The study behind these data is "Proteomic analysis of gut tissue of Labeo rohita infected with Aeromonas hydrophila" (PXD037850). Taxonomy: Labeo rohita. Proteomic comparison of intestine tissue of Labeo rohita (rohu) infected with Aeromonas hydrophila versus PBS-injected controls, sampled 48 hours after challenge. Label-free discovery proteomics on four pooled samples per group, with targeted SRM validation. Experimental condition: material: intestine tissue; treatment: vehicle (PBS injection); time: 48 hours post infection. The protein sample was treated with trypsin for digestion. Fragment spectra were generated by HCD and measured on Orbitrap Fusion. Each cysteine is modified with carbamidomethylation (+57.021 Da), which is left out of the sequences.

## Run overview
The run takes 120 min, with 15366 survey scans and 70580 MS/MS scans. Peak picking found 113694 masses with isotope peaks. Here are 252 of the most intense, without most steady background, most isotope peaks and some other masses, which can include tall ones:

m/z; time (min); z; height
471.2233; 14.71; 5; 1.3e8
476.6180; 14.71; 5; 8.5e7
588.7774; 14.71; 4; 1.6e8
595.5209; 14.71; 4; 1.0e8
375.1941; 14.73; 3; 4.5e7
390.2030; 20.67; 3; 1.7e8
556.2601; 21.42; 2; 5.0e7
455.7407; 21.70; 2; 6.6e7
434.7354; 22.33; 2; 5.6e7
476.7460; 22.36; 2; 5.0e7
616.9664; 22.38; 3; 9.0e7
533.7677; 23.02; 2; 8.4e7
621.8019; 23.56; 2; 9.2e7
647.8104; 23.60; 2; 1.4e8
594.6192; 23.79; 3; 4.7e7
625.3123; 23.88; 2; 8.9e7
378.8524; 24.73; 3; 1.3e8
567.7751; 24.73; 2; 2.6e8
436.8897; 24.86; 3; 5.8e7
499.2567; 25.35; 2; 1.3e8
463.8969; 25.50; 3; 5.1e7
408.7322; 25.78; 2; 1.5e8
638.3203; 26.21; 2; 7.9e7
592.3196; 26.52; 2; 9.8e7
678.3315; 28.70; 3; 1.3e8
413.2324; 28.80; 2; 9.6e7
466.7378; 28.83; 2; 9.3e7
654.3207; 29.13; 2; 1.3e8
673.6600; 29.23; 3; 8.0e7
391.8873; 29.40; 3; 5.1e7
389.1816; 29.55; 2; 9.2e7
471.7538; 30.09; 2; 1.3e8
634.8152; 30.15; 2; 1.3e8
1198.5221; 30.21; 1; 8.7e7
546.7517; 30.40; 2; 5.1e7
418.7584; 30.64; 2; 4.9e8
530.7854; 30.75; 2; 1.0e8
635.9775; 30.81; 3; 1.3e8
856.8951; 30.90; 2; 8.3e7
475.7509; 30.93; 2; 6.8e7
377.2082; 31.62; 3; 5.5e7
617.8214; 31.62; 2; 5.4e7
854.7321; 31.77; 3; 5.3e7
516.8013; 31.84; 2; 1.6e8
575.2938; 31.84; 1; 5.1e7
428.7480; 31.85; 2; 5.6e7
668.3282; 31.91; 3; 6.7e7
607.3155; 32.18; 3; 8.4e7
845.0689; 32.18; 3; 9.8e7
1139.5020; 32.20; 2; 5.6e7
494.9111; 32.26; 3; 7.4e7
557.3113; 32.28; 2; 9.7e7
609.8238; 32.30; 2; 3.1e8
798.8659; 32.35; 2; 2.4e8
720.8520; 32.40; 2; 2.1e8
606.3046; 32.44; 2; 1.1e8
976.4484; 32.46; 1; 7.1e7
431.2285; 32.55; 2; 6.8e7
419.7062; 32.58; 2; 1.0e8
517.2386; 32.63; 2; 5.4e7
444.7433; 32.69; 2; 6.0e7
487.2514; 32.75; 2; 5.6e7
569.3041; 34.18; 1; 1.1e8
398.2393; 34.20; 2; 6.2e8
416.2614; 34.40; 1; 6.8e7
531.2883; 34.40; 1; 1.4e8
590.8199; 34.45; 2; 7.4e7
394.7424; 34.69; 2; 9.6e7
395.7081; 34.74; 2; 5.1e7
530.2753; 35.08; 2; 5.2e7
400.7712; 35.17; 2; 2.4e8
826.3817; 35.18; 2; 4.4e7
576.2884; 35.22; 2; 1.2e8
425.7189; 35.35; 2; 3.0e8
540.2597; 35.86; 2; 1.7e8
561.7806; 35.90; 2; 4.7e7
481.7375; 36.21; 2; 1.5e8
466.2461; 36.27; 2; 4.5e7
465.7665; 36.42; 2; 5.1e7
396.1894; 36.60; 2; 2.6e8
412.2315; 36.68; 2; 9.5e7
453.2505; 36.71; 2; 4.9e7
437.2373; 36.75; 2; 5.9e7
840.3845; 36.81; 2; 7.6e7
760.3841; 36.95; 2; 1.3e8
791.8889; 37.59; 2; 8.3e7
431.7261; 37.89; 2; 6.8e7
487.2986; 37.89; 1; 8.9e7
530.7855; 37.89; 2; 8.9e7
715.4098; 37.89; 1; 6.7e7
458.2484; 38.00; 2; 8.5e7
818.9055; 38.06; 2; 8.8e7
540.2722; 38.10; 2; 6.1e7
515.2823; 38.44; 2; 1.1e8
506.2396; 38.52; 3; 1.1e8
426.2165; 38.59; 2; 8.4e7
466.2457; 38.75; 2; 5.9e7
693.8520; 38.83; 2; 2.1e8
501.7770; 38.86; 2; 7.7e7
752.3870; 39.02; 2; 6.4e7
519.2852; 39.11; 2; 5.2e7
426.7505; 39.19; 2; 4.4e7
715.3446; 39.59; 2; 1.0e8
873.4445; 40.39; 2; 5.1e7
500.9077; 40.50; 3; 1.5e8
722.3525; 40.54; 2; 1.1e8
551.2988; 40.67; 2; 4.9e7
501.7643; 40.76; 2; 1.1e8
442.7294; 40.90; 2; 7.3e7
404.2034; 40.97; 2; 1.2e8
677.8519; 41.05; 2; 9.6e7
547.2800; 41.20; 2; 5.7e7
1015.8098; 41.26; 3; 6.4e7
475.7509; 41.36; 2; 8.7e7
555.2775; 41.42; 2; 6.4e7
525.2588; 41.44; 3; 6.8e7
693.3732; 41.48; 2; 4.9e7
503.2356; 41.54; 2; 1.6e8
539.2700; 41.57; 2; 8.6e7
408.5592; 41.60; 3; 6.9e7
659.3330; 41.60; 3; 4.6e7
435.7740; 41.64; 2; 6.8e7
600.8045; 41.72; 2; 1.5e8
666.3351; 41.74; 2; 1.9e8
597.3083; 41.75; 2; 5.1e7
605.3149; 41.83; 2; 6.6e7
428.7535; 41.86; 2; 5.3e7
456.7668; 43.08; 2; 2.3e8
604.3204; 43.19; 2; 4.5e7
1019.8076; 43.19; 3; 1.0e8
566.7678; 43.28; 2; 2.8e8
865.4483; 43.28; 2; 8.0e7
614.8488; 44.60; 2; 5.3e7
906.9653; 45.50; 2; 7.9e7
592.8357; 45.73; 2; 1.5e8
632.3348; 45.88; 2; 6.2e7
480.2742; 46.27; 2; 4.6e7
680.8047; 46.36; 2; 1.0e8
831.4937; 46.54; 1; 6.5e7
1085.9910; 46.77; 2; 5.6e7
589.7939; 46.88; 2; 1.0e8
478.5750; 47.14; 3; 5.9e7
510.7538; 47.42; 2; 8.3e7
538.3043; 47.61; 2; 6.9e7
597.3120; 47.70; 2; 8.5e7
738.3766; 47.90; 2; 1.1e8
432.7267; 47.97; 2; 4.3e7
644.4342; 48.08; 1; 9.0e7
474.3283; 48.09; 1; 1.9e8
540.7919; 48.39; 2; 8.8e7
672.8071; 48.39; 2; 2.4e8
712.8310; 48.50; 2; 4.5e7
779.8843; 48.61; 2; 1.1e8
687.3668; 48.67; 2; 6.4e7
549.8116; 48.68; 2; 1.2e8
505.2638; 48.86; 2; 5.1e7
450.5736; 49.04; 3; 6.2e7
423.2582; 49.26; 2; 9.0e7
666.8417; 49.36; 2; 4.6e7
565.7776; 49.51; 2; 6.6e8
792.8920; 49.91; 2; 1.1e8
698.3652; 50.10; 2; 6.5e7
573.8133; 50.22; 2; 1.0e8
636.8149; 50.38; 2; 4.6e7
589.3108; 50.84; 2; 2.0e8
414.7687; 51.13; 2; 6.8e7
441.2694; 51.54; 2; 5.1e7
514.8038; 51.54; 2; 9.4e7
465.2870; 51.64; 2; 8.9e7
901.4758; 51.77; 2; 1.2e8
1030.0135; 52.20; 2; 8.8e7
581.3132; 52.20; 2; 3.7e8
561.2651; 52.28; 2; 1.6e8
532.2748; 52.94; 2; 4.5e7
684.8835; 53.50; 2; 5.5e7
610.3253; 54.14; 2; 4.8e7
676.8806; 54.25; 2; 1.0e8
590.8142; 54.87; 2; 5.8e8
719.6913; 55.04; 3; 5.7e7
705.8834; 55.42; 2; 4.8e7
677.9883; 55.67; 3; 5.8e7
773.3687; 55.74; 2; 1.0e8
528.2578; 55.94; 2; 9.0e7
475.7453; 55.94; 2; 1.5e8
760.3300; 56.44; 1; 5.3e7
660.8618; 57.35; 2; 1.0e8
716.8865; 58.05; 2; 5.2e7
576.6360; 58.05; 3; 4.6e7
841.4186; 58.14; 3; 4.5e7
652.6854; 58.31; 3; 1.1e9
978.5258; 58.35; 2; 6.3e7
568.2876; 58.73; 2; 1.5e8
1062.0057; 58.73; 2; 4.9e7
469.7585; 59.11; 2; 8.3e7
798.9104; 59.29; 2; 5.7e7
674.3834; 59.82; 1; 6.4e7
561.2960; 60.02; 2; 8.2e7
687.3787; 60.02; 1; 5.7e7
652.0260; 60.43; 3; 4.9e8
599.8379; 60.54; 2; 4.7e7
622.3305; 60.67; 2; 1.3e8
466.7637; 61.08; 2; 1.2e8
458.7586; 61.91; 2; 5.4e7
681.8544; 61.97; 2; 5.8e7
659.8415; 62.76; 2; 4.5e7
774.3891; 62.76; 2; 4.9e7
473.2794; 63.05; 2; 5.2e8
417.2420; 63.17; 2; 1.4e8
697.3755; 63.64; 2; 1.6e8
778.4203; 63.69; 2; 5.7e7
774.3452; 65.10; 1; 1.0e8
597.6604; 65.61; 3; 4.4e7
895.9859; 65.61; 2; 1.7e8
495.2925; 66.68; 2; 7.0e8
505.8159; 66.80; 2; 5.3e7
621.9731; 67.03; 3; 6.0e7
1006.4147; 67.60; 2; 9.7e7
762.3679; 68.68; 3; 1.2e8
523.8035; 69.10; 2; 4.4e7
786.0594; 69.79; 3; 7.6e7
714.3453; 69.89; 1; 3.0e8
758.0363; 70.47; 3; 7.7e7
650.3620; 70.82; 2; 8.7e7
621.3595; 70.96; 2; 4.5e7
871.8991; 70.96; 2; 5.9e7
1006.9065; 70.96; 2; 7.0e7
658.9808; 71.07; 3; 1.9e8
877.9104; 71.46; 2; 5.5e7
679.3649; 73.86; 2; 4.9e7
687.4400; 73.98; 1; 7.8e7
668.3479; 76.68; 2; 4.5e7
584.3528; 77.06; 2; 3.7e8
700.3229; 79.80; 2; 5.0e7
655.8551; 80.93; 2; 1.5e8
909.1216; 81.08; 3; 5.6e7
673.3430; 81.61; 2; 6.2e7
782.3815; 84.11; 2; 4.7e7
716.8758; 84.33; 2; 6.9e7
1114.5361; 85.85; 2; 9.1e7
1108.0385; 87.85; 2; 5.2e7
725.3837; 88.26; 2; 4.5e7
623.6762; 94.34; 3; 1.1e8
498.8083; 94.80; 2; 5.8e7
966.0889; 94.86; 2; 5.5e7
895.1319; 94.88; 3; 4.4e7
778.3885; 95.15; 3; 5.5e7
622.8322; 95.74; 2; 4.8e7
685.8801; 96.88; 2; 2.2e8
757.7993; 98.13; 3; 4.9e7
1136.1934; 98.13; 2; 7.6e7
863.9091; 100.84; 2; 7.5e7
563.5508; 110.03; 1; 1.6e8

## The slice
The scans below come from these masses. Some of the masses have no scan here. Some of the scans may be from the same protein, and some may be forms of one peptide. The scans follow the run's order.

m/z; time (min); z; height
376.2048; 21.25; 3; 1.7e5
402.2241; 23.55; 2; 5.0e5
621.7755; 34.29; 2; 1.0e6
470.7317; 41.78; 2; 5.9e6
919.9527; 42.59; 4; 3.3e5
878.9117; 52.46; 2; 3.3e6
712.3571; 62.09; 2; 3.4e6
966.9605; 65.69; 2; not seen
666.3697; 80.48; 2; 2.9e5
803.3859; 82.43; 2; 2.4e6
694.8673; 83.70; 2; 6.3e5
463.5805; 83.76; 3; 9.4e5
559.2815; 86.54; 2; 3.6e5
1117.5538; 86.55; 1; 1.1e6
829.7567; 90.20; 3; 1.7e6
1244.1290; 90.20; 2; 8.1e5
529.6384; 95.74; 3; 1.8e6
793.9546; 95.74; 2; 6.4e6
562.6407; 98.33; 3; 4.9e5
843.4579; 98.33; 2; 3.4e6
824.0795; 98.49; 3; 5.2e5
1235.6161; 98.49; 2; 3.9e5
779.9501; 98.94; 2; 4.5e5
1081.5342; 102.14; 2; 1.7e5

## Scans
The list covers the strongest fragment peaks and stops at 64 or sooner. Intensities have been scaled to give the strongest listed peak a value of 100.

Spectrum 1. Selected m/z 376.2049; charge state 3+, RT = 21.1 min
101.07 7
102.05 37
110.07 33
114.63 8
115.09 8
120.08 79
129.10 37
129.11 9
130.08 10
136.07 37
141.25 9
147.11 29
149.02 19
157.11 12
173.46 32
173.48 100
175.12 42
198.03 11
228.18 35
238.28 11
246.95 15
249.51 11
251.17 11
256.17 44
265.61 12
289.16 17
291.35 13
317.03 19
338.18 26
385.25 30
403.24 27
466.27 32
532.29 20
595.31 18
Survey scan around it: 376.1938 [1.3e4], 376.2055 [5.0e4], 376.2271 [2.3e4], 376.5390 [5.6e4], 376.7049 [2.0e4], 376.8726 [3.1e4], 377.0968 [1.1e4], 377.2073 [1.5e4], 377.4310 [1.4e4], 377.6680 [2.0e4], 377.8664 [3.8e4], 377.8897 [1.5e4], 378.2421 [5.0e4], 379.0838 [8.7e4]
ID: RVFEEYRK (0.99)
Source protein: Annexin (H4Q32_005336, A0ABQ8N0F3)
Assignments: y1 (147.11) | y3 (466.27) | y4 (595.31) | b2 (256.17) | b3 (403.24) | b4 (532.29) | y1-H2O (129.10) | y1-NH3 (130.08) | y4-H2O++ (289.16) | b2-NH3++ (120.08) | a1 (129.11) | a2 (228.18) | imm(E) (102.05) | imm(Y) (136.07)

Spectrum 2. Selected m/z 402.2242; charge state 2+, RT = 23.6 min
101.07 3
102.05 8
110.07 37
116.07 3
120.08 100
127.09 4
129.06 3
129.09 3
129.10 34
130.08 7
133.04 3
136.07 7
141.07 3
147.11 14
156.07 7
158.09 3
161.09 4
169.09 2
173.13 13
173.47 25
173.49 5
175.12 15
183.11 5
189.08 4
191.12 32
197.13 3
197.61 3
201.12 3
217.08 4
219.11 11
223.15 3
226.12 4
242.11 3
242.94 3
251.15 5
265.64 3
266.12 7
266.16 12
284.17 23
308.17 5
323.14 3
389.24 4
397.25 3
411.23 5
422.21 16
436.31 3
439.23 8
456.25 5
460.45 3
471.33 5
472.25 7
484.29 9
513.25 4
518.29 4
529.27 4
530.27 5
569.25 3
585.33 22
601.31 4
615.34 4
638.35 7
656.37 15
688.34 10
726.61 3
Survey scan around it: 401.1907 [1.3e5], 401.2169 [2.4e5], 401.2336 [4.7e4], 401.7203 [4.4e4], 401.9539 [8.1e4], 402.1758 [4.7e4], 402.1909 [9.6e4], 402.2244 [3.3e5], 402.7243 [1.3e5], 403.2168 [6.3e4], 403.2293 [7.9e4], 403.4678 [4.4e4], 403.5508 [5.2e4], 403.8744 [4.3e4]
ID: FATSLHK (0.99)
Source protein: Annexin (H4Q32_005336, A0ABQ8N0F3)
Assignments: y1 (147.11) | y2 (284.17) | y3 (397.25) | y4 (484.29) | y5 (585.33) | y6 (656.37) | b2 (219.11) | y1-H2O (129.10) | y1-NH3 (130.08) | y2-H2O (266.16) | y6-H2O (638.35) | a2 (191.12) | internal-TS-CO (161.09) | internal-SL-CO (173.13) | internal-SL-H2O (183.11) | internal-TS (189.08) | internal-SL (201.12) | internal-LH-CO (223.15) | internal-LH (251.15) | internal-TSLH (439.23) | imm(H) (110.07) | imm(F) (120.08)

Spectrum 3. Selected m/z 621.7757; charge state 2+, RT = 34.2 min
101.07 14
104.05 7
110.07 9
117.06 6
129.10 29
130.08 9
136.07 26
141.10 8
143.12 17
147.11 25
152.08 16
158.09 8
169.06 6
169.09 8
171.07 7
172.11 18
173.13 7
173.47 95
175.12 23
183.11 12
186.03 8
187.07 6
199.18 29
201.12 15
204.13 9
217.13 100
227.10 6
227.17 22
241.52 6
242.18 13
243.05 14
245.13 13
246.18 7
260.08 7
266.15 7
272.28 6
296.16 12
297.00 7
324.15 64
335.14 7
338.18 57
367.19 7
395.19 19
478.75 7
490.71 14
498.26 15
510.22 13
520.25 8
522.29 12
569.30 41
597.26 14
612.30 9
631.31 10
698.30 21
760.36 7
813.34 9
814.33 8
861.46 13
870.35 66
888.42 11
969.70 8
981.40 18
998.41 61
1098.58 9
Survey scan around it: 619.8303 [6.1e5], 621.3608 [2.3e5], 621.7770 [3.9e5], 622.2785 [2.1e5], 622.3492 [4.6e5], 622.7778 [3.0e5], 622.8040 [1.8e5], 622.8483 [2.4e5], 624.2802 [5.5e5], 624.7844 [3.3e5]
ID: MIQGDTSGDYR (0.99)
Source protein: Annexin (H4Q32_005336, A0ABQ8N0F3)
Assignments: y1 (175.12) | y2 (338.18) | y4 (510.22) | y5 (597.26) | y6 (698.30) | y7 (813.34) | y8 (870.35) | y9 (998.41) | b2 (245.13) | y1-NH3 (158.09) | y9-H2O++ (490.71) | a2 (217.13) | internal-SGD (260.08) | imm(Q) (101.07) | imm(M) (104.05) | imm(Y) (136.07)

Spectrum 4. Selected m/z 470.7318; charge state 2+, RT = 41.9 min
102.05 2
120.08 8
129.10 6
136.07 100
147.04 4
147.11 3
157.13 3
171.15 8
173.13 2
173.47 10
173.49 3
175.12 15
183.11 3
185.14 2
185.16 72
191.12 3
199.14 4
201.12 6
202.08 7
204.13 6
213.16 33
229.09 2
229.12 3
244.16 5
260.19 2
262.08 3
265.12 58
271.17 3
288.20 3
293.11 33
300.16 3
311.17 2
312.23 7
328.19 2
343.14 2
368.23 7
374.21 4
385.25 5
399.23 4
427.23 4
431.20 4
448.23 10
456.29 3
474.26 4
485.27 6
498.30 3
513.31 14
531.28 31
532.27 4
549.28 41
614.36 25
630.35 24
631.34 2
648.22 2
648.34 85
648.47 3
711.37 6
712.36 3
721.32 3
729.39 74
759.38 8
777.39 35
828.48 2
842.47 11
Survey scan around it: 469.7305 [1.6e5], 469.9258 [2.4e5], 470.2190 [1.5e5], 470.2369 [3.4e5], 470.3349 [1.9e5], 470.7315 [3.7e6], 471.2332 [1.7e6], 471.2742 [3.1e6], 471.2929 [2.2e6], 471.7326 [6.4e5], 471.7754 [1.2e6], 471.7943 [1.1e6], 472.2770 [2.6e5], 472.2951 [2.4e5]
ID: YEVTCLR (0.99)
Source protein: Annexin (H4Q32_005336, A0ABQ8N0F3)
Assignments: y1 (175.12) | y2 (288.20) | y3 (448.23) | y4 (549.28) | y5 (648.34) | y6 (777.39) | b2 (293.11) | y2-NH3 (271.17) | y3-NH3 (431.20) | y6-H2O (759.38) | a2 (265.12) | internal-VT-CO (173.13) | internal-VT-H2O (183.11) | internal-VT (201.12) | internal-EV (229.12) | internal-TC (262.08) | imm(E) (102.05) | imm(Y) (136.07)
Probably co-isolated: VLDTGAPIR (2+, m/z 471.27): b2 (213.16) | y3 (385.25) | y5 (513.31) | y6 (614.36) | y8 (842.47)

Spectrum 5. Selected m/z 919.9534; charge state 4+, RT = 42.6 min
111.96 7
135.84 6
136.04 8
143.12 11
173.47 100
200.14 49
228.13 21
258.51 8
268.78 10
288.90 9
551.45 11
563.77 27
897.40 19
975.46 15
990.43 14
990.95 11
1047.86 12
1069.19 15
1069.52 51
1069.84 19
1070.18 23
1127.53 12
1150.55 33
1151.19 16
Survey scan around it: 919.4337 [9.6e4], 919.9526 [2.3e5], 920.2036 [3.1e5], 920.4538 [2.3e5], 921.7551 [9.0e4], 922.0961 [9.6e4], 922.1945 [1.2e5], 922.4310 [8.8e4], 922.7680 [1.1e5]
ID: unassigned

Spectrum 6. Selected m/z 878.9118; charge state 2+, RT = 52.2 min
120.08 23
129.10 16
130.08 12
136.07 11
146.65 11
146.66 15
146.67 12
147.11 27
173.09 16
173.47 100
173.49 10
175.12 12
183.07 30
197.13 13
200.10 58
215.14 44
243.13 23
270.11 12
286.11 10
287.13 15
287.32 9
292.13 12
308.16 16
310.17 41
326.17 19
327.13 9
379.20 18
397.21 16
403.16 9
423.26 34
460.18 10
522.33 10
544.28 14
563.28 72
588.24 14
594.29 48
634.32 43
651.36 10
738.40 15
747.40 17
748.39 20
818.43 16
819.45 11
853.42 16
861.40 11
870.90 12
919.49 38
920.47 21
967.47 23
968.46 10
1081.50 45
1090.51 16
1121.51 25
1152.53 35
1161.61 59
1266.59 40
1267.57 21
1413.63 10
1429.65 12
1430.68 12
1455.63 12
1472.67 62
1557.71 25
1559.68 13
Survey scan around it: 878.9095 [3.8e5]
ID: AQSGFNANNDSEVLYK (0.99)
Source protein: Annexin (H4Q32_005336, A0ABQ8N0F3)
Assignments: y1 (147.11) | y2 (310.17) | y3 (423.26) | y4 (522.33) | y5 (651.36) | y6 (738.40) | y7 (853.42) | y8 (967.47) | y9 (1081.50) | y10 (1152.53) | y11 (1266.59) | y14 (1557.71) | b2 (200.10) | b3 (287.13) | y1-H2O (129.10) | y1-NH3 (130.08) | b2-NH3 (183.07) | b3-NH3 (270.11) | b4-NH3 (327.13) | b6-NH3 (588.24) | internal-SGF (292.13) | imm(F) (120.08) | imm(Y) (136.07)

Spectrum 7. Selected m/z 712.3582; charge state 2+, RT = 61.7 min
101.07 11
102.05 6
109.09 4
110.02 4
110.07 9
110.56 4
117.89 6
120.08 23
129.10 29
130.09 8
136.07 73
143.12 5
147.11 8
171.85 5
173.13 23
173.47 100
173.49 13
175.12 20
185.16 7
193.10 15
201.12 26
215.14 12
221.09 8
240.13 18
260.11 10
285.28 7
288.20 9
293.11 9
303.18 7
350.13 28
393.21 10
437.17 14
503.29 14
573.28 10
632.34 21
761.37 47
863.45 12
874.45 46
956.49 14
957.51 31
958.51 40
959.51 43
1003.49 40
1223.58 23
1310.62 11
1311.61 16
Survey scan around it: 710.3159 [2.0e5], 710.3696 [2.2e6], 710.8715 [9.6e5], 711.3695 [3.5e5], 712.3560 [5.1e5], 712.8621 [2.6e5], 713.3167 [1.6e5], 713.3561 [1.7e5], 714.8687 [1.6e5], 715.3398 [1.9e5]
ID: LSGYEIEESIQR (0.99)
Source protein: Annexin (H4Q32_005336, A0ABQ8N0F3)
Assignments: y1 (175.12) | y2 (303.18) | y4 (503.29) | y5 (632.34) | y6 (761.37) | y7 (874.45) | y8 (1003.49) | y10 (1223.58) | y11 (1310.62) | b2 (201.12) | b3-H2O (240.13) | a2 (173.13) | internal-GY-CO (193.10) | internal-GY (221.09) | internal-GYE (350.13) | imm(Q) (101.07) | imm(E) (102.05) | imm(Y) (136.07)

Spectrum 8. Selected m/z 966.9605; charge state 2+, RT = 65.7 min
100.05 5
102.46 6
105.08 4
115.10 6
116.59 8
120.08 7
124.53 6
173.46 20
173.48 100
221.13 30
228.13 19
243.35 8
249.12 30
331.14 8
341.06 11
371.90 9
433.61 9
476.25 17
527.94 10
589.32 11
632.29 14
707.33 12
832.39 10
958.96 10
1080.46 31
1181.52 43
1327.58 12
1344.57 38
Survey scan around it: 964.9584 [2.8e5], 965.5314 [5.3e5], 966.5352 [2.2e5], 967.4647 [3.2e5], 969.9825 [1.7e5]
ID: TFINLYTGNTQEDSTTK (0.90)
Source protein: ERO1 beta isoform X1 (ROHU_023143, A0A498MXQ8)
Assignments: y10 (1080.46) | y11 (1181.52) | y12 (1344.57) | b2 (249.12) | b4 (476.25) | b5 (589.32) | y12-NH3 (1327.58) | a2 (221.13) | internal-IN (228.13) | imm(F) (120.08)

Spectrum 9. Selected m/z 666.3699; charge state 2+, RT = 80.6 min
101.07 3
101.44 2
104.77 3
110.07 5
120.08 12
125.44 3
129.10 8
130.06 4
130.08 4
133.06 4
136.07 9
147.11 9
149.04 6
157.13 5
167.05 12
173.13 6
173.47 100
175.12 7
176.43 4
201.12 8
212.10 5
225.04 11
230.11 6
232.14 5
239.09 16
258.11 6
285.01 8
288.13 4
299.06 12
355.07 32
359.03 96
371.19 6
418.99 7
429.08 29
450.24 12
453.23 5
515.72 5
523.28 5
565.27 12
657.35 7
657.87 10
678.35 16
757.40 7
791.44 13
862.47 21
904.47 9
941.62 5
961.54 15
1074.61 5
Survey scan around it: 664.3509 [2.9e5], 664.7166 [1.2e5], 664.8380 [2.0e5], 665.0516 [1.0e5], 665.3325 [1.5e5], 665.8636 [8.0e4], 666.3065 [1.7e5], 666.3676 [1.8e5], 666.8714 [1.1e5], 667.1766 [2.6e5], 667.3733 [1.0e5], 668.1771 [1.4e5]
ID: QEIVALLN(deam)GFAR (0.99)
Source protein: ERO1 beta isoform X1 (ROHU_023143, A0A498MXQ8)
Assignments: y1 (175.12) | y4 (450.24) | y5 (565.27) | y6 (678.35) | y7 (791.44) | y8 (862.47) | y9 (961.54) | b2 (258.11) | b3 (371.19) | b4-NH3 (453.23) | b5-H2O (523.28) | a1 (101.07) | a2 (230.11) | parent-H2O++ (657.35) | imm(F) (120.08)

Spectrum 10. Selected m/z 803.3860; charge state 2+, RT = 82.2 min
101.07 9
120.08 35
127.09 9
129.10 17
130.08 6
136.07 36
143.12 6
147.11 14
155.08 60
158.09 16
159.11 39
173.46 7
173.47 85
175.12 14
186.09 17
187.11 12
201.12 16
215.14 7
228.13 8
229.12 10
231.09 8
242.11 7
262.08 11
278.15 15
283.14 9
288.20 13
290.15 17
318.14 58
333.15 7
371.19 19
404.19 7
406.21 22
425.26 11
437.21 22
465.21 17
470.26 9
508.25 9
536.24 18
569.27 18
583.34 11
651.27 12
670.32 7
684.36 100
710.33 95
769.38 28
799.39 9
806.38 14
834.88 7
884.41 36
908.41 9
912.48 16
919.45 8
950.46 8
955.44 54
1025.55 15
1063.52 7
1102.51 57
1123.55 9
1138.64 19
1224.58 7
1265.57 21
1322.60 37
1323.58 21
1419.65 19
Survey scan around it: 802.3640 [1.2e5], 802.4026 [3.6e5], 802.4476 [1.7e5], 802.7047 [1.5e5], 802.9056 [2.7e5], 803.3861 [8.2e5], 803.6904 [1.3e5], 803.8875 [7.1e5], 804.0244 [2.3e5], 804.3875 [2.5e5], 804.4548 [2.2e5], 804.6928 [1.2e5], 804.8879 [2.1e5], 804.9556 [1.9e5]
ID: SVPGYFADSLYGAMK (0.99)
Source protein: Annexin (H4Q32_005336, A0ABQ8N0F3)
Assignments: y1 (147.11) | y2 (278.15) | y4 (406.21) | y5 (569.27) | y7 (769.38) | y8 (884.41) | y9 (955.44) | y10 (1102.51) | y11 (1265.57) | y12 (1322.60) | y13 (1419.65) | y13++ (710.33) | b2 (187.11) | y1-H2O (129.10) | y1-NH3 (130.08) | a2 (159.11) | internal-PG-CO (127.09) | internal-PG (155.08) | internal-SL (201.12) | internal-PGY (318.14) | internal-PGYF (465.21) | internal-PGYFA (536.24) | imm(F) (120.08) | imm(Y) (136.07)

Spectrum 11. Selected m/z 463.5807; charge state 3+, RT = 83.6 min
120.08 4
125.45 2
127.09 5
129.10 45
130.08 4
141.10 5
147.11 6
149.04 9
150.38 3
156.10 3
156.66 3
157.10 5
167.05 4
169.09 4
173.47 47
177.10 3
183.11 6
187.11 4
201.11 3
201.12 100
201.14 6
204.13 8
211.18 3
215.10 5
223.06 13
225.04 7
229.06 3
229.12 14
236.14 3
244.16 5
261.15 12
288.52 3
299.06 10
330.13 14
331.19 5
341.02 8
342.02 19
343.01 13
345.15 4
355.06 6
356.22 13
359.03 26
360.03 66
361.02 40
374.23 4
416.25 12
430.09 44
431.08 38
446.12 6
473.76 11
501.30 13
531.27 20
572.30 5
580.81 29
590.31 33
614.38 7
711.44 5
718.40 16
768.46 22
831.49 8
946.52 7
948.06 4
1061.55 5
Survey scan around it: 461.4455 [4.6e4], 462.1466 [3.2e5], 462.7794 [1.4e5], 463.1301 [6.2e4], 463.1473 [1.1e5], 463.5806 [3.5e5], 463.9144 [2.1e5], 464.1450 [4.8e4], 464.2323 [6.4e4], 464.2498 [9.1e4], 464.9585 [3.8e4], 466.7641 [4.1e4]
ID: DLVDDLKSELGGK (0.99)
Source protein: Annexin (H4Q32_005336, A0ABQ8N0F3)
Assignments: y1 (147.11) | y2 (204.13) | y3 (261.15) | y4 (374.23) | y6 (590.31) | y7 (718.40) | y8 (831.49) | y8++ (416.25) | y9 (946.52) | y9++ (473.76) | y10 (1061.55) | y10++ (531.27) | y11++ (580.81) | b2 (229.12) | y1-H2O (129.10) | y1-NH3 (130.08) | y2-NH3 (187.11) | y6-H2O (572.30) | a2 (201.12) | internal-VDD (330.13)

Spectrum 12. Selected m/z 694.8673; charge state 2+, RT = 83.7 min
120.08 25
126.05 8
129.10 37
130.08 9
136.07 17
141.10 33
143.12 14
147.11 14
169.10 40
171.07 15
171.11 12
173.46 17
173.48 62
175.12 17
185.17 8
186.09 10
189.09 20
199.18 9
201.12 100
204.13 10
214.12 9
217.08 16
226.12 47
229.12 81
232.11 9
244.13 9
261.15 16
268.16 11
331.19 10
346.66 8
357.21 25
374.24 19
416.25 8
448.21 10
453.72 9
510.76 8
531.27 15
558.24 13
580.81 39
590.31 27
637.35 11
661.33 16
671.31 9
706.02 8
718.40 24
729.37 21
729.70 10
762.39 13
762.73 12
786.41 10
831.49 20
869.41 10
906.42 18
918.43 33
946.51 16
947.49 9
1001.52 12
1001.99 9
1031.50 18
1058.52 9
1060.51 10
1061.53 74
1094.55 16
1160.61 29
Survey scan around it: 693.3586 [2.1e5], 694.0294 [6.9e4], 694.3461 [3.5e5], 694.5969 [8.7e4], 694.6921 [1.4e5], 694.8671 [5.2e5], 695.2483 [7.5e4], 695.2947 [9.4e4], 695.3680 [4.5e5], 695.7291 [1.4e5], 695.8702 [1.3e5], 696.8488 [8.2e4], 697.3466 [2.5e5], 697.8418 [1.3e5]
Same neutral mass as scan 11, at another charge and at about the same time. Recurring here: scan 11's y6, y7, y8, y8++, y9, y10, y10++ and y11++.
ID: DLVDDLKSELGGK (0.99)
Source protein: Annexin (H4Q32_005336, A0ABQ8N0F3)
Assignments: y1 (147.11) | y2 (204.13) | y3 (261.15) | y4 (374.24) | y6 (590.31) | y7 (718.40) | y8 (831.49) | y8++ (416.25) | y9 (946.51) | y10 (1061.53) | y10++ (531.27) | y11 (1160.61) | y11++ (580.81) | y12++ (637.35) | b2 (229.12) | b5 (558.24) | y1-H2O (129.10) | y1-NH3 (130.08) | y3-NH3 (244.13) | y4-NH3 (357.21) | a2 (201.12) | internal-LG-CO (143.12) | internal-LG (171.11) | internal-SE-CO (189.09) | internal-SE (217.08)

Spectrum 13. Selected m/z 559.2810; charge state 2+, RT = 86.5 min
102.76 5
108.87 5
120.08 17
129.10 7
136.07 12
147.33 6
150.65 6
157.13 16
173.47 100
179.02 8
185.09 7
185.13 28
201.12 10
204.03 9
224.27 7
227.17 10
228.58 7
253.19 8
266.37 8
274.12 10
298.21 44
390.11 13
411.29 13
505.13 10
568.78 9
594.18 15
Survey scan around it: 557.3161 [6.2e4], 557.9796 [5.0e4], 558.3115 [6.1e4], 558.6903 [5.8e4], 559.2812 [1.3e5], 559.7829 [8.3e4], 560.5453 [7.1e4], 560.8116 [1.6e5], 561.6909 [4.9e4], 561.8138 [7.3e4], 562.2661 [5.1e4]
ID: ALLLLCGGDDA (0.90)
Source protein: Annexin (H4Q32_005336, A0ABQ8N0F3)
Assignments: y6 (594.18) | b2 (185.13) | b3 (298.21) | b4 (411.29) | a2 (157.13) | internal-CGGD (390.11)

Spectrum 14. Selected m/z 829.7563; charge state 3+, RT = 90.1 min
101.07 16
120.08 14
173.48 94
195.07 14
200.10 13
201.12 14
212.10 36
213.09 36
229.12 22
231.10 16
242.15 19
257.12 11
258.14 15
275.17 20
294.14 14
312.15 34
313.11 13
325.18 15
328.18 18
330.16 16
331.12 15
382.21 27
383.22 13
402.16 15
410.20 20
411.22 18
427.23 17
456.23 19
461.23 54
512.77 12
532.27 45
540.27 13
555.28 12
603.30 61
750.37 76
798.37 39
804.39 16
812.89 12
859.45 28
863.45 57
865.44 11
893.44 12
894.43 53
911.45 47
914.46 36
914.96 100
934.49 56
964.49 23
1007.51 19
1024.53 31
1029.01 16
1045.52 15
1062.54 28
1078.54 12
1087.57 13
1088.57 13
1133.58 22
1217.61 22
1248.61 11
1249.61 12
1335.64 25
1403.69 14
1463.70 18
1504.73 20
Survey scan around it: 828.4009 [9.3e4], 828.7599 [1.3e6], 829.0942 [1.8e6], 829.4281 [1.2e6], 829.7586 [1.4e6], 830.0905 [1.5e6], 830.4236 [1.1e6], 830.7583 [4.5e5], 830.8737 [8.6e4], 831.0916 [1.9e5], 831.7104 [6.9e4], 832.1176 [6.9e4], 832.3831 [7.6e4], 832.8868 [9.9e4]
ID: QQGIQENLIQSDAQALFAAGEQK (0.99)
Source protein: Annexin (H4Q32_005336, A0ABQ8N0F3)
Assignments: y2 (275.17) | y4 (461.23) | y5 (532.27) | y6 (603.30) | y7 (750.37) | y8 (863.45) | y9 (934.49) | y10 (1062.54) | y11 (1133.58) | y12 (1248.61) | y13 (1335.64) | y14 (1463.70) | b2 (257.12) | b4 (427.23) | b5 (555.28) | b7 (798.37) | b8 (911.45) | b9 (1024.53) | y2-NH3 (258.14) | y10-NH3 (1045.52) | y20-H2O++ (1078.54) | b4-NH3 (410.20) | b8-H2O (893.44) | b8-NH3 (894.43) | b9-NH3 (1007.51) | a1 (101.07) | internal-AQ (200.10) | internal-IQ (242.15) | internal-QSD-H2O (313.11) | internal-QSD (331.12) | internal-QSDA (402.16) | imm(F) (120.08) | y12 isotope (1249.61)

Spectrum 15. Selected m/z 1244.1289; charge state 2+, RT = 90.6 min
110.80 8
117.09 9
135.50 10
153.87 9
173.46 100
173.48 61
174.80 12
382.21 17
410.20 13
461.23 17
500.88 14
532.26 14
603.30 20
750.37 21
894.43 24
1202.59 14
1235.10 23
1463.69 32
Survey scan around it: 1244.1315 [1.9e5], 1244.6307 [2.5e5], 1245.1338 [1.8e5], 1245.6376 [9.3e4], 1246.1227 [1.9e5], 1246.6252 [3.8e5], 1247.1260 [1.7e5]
Same neutral mass as scan 14, at another charge and at about the same time. Recurring here: scan 14's y4, y5, y6, y7 and y14.
ID: QQGIQENLIQSDAQALFAAGEQK (0.60)
Source protein: Annexin (H4Q32_005336, A0ABQ8N0F3), if the peptide is right
Assignments: y4 (461.23) | y5 (532.26) | y6 (603.30) | y7 (750.37) | y14 (1463.69) | b4-NH3 (410.20) | b8-NH3 (894.43) | parent-H2O++ (1235.10)

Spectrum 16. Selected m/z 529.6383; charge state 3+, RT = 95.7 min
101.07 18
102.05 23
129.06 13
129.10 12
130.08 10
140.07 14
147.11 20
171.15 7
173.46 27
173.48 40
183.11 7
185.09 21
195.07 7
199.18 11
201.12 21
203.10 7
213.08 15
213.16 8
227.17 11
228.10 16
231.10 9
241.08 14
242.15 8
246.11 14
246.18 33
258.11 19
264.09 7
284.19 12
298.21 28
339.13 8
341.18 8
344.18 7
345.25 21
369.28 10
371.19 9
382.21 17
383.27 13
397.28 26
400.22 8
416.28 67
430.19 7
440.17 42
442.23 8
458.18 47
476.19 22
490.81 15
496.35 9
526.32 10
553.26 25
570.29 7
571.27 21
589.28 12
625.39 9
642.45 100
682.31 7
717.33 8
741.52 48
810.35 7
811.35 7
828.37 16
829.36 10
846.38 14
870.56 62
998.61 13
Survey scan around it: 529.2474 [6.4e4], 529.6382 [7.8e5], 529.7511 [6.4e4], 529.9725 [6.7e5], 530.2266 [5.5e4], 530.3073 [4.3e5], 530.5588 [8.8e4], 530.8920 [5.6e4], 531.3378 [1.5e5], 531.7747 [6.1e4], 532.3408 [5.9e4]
ID: ETSGTLQEVLLAVVK (0.99)
Source protein: Annexin (H4Q32_005336, A0ABQ8N0F3)
Assignments: y1 (147.11) | y2 (246.18) | y3 (345.25) | y4 (416.28) | y6 (642.45) | y7 (741.52) | y8 (870.56) | y9 (998.61) | b2 (231.10) | b5 (476.19) | b6 (589.28) | b7 (717.33) | b8 (846.38) | y1-H2O (129.10) | y1-NH3 (130.08) | y9-H2O++ (490.81) | b2-H2O (213.08) | b5-H2O (458.18) | b6-H2O (571.27) | b8-H2O (828.37) | a1 (102.05) | a2 (203.10) | internal-LL-CO (199.18) | internal-VL (213.16) | internal-LL (227.17) | internal-TSG-H2O (228.10) | internal-LQ (242.15) | internal-TSG (246.11) | internal-QE (258.11) | internal-LAV (284.19) | internal-LLA (298.21) | internal-LQE (371.19) | internal-VLLA (397.28) | internal-GTLQ (400.22) | imm(Q) (101.07)

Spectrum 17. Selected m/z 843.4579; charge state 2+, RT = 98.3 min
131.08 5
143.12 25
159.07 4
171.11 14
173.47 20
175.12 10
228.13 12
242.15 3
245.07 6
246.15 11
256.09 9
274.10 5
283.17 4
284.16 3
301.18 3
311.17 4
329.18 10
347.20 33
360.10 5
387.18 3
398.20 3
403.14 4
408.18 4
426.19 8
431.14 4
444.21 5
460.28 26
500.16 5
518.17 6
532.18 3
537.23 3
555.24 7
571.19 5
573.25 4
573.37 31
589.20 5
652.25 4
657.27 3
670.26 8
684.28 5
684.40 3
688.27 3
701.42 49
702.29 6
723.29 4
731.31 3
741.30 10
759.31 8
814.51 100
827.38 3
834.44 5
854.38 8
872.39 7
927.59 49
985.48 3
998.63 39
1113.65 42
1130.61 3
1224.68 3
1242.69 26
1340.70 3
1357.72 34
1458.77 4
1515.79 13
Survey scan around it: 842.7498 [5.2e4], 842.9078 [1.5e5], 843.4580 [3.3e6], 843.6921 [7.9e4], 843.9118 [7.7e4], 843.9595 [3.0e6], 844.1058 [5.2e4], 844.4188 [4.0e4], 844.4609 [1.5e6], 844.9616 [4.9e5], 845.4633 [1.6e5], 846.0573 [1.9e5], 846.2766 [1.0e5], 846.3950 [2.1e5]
ID: GLGTDEDAILQLLTAR (0.99)
Source protein: Annexin (H4Q32_005336, A0ABQ8N0F3)
Assignments: y1 (175.12) | y2 (246.15) | y3 (347.20) | y4 (460.28) | y5 (573.37) | y6 (701.42) | y7 (814.51) | y8 (927.59) | y9 (998.63) | y10 (1113.65) | y11 (1242.69) | y12 (1357.72) | y13 (1458.77) | y14 (1515.79) | b2 (171.11) | b3 (228.13) | b4 (329.18) | b5 (444.21) | b6 (573.25) | b7 (688.27) | b8 (759.31) | b9 (872.39) | b10 (985.48) | y6-NH3 (684.40) | y11-H2O (1224.68) | y12-NH3 (1340.70) | b4-H2O (311.17) | b5-H2O (426.19) | b6-H2O (555.24) | b7-H2O (670.26) | b8-H2O (741.30) | b9-H2O (854.38) | a2 (143.12) | a4 (301.18) | a8 (731.31) | parent-H2O++ (834.44) | internal-GT-CO (131.08) | internal-GT (159.07) | internal-LQ (242.15) | internal-DE (245.07) | internal-GTD-H2O (256.09) | internal-GTD (274.10) | internal-DED (360.10) | internal-LGTD (387.18) | internal-GTDE (403.14) | internal-DEDA (431.14)

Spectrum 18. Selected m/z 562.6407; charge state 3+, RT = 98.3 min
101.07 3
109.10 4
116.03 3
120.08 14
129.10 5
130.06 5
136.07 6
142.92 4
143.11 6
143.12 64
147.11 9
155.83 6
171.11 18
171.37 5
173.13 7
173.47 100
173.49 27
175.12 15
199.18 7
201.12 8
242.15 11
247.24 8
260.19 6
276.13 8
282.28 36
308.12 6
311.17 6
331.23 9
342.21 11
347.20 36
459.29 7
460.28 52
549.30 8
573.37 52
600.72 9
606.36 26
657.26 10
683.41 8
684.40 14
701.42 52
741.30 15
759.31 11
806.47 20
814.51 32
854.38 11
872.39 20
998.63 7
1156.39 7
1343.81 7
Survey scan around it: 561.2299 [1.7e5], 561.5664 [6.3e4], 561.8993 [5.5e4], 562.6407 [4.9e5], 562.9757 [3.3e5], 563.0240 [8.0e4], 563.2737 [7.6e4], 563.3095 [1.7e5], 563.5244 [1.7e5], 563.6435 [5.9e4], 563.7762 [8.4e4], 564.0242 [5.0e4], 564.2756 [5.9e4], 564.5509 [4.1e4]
Same neutral mass as scan 17, at another charge and at about the same time. Recurring here: that scan's b9, y1, y3, y4, y5, y6, y7 and y9.
ID: GLGTDEDAILQLLTAR (0.99)
Source protein: Annexin (H4Q32_005336, A0ABQ8N0F3)
Assignments: y1 (175.12) | y3 (347.20) | y4 (460.28) | y5 (573.37) | y6 (701.42) | y7 (814.51) | y9 (998.63) | b2 (171.11) | b8 (759.31) | b9 (872.39) | y6-H2O (683.41) | y6-NH3 (684.40) | y6-H2O++ (342.21) | b4-H2O (311.17) | b8-H2O (741.30) | b9-H2O (854.38) | a2 (143.12) | internal-LQ (242.15) | imm(Q) (101.07)

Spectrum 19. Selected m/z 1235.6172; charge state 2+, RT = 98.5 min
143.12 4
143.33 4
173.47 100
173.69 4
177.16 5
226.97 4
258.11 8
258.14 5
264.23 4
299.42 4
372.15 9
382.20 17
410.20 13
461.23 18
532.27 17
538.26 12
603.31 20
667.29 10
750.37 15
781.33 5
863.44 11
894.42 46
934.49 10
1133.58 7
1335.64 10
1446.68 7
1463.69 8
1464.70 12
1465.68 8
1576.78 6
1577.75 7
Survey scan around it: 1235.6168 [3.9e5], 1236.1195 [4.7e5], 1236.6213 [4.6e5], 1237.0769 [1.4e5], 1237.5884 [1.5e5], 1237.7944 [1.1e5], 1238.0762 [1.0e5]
Compared with scan 14, the neutral mass is about 17.03 Da lighter. The peaks in common include scan 14's y4, y5, y6, y7, y9, y11, y13 and y14. Shifted by that mass: that scan's b4 to 410.20, b5 to 538.26, b7 to 781.33, b8 to 894.42.
ID: (pyro)-QQGIQENLIQSDAQALFAAGEQK (0.99)
Source protein: Annexin (H4Q32_005336, A0ABQ8N0F3)
Assignments: y4 (461.23) | y5 (532.27) | y6 (603.31) | y7 (750.37) | y9 (934.49) | y11 (1133.58) | y13 (1335.64) | y14 (1463.69) | y15 (1576.78) | b4 (410.20) | b5 (538.26) | b6 (667.29) | b7 (781.33) | b8 (894.42) | y2-NH3 (258.14) | y14-NH3 (1446.68) | a4 (382.20) | internal-QE (258.11) | internal-QEN (372.15) | y14 isotope (1464.70)

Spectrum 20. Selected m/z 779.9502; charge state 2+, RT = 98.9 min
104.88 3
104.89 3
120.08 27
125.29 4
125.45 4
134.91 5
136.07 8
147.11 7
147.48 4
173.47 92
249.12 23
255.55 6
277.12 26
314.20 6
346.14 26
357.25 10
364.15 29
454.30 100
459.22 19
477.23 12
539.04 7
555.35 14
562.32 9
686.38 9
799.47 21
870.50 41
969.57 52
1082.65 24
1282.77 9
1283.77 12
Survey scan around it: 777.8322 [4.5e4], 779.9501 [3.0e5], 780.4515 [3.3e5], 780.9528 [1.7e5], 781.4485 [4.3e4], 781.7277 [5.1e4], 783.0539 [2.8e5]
ID: FESLIVALMTPPIK (0.99)
Source protein: Annexin (H4Q32_005336, A0ABQ8N0F3)
Assignments: y1 (147.11) | y3 (357.25) | y4 (454.30) | y5 (555.35) | y6 (686.38) | y7 (799.47) | y8 (870.50) | y9 (969.57) | y10 (1082.65) | y12 (1282.77) | b2 (277.12) | b3 (364.15) | b4 (477.23) | b3-H2O (346.14) | b4-H2O (459.22) | a2 (249.12) | internal-SLI (314.20) | imm(F) (120.08) | y12 isotope (1283.77)

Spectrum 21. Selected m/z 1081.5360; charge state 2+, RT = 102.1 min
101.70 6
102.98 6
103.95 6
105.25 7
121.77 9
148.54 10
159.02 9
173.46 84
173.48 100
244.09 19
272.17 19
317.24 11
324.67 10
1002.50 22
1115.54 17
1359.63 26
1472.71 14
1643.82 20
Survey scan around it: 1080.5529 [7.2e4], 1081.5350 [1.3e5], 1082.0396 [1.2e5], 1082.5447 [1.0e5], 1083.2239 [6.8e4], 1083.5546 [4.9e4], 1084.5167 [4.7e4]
ID: DAGLYGLLDEITNSAEEVPR (0.90)
Source protein: Aladin (H4Q32_030066, A0ABQ8MDS5)
Assignments: y2 (272.17) | y12 (1359.63) | y13 (1472.71) | b3 (244.09)

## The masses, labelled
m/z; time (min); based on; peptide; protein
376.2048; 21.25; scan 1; RVFEEYRK; Annexin (A0ABQ8N0F3)
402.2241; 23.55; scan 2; FATSLHK; Annexin (A0ABQ8N0F3)
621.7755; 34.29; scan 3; MIQGDTSGDYR; Annexin (A0ABQ8N0F3)
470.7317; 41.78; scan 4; YEVTCLR; Annexin (A0ABQ8N0F3)
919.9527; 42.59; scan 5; unknown; -
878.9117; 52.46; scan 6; AQSGFNANNDSEVLYK; Annexin (A0ABQ8N0F3)
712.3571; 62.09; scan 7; LSGYEIEESIQR; Annexin (A0ABQ8N0F3)
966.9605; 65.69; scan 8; TFINLYTGNTQEDSTTK; ERO1 beta isoform X1 (A0A498MXQ8)
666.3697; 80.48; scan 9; QEIVALLN(deam)GFAR; ERO1 beta isoform X1 (A0A498MXQ8)
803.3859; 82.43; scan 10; SVPGYFADSLYGAMK; Annexin (A0ABQ8N0F3)
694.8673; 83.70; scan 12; DLVDDLKSELGGK; Annexin (A0ABQ8N0F3)
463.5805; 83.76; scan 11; DLVDDLKSELGGK; Annexin (A0ABQ8N0F3)
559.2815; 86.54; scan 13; ALLLLCGGDDA; Annexin (A0ABQ8N0F3)
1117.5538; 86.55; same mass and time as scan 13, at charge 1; ALLLLCGGDDA; Annexin (A0ABQ8N0F3)
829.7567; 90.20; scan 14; QQGIQENLIQSDAQALFAAGEQK; Annexin (A0ABQ8N0F3)
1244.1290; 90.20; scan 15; QQGIQENLIQSDAQALFAAGEQK (uncertain); Annexin (A0ABQ8N0F3), if the peptide is right
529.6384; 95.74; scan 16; ETSGTLQEVLLAVVK; Annexin (A0ABQ8N0F3)
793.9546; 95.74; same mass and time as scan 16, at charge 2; ETSGTLQEVLLAVVK; Annexin (A0ABQ8N0F3)
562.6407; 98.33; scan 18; GLGTDEDAILQLLTAR; Annexin (A0ABQ8N0F3)
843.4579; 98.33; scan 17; GLGTDEDAILQLLTAR; Annexin (A0ABQ8N0F3)
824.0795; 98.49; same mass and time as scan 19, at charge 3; (pyro)-QQGIQENLIQSDAQALFAAGEQK; Annexin (A0ABQ8N0F3)
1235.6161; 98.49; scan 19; (pyro)-QQGIQENLIQSDAQALFAAGEQK; Annexin (A0ABQ8N0F3)
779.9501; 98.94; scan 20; FESLIVALMTPPIK; Annexin (A0ABQ8N0F3)
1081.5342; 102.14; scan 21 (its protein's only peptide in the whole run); DAGLYGLLDEITNSAEEVPR; Aladin (A0ABQ8MDS5) (rests on one peptide)

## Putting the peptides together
- Scans 1, 2, 3, 4, 6, 7, 10, 11, 12, 13, 14, 16, 17, 18, 19 and 20: 13 peptides of Annexin (H4Q32_005336, A0ABQ8N0F3). These scans cover residues 32-47, 51-66, 85-118, 183-205, 227-261, 265-279, 304-321 and 323-333 of its 333 residues. Scan 15 may belong here too.
- Scans 8 and 9: 2 peptides of ERO1 beta isoform X1 (ROHU_023143, A0A498MXQ8). These scans cover residues 277-293 and 361-372 of its 391 residues.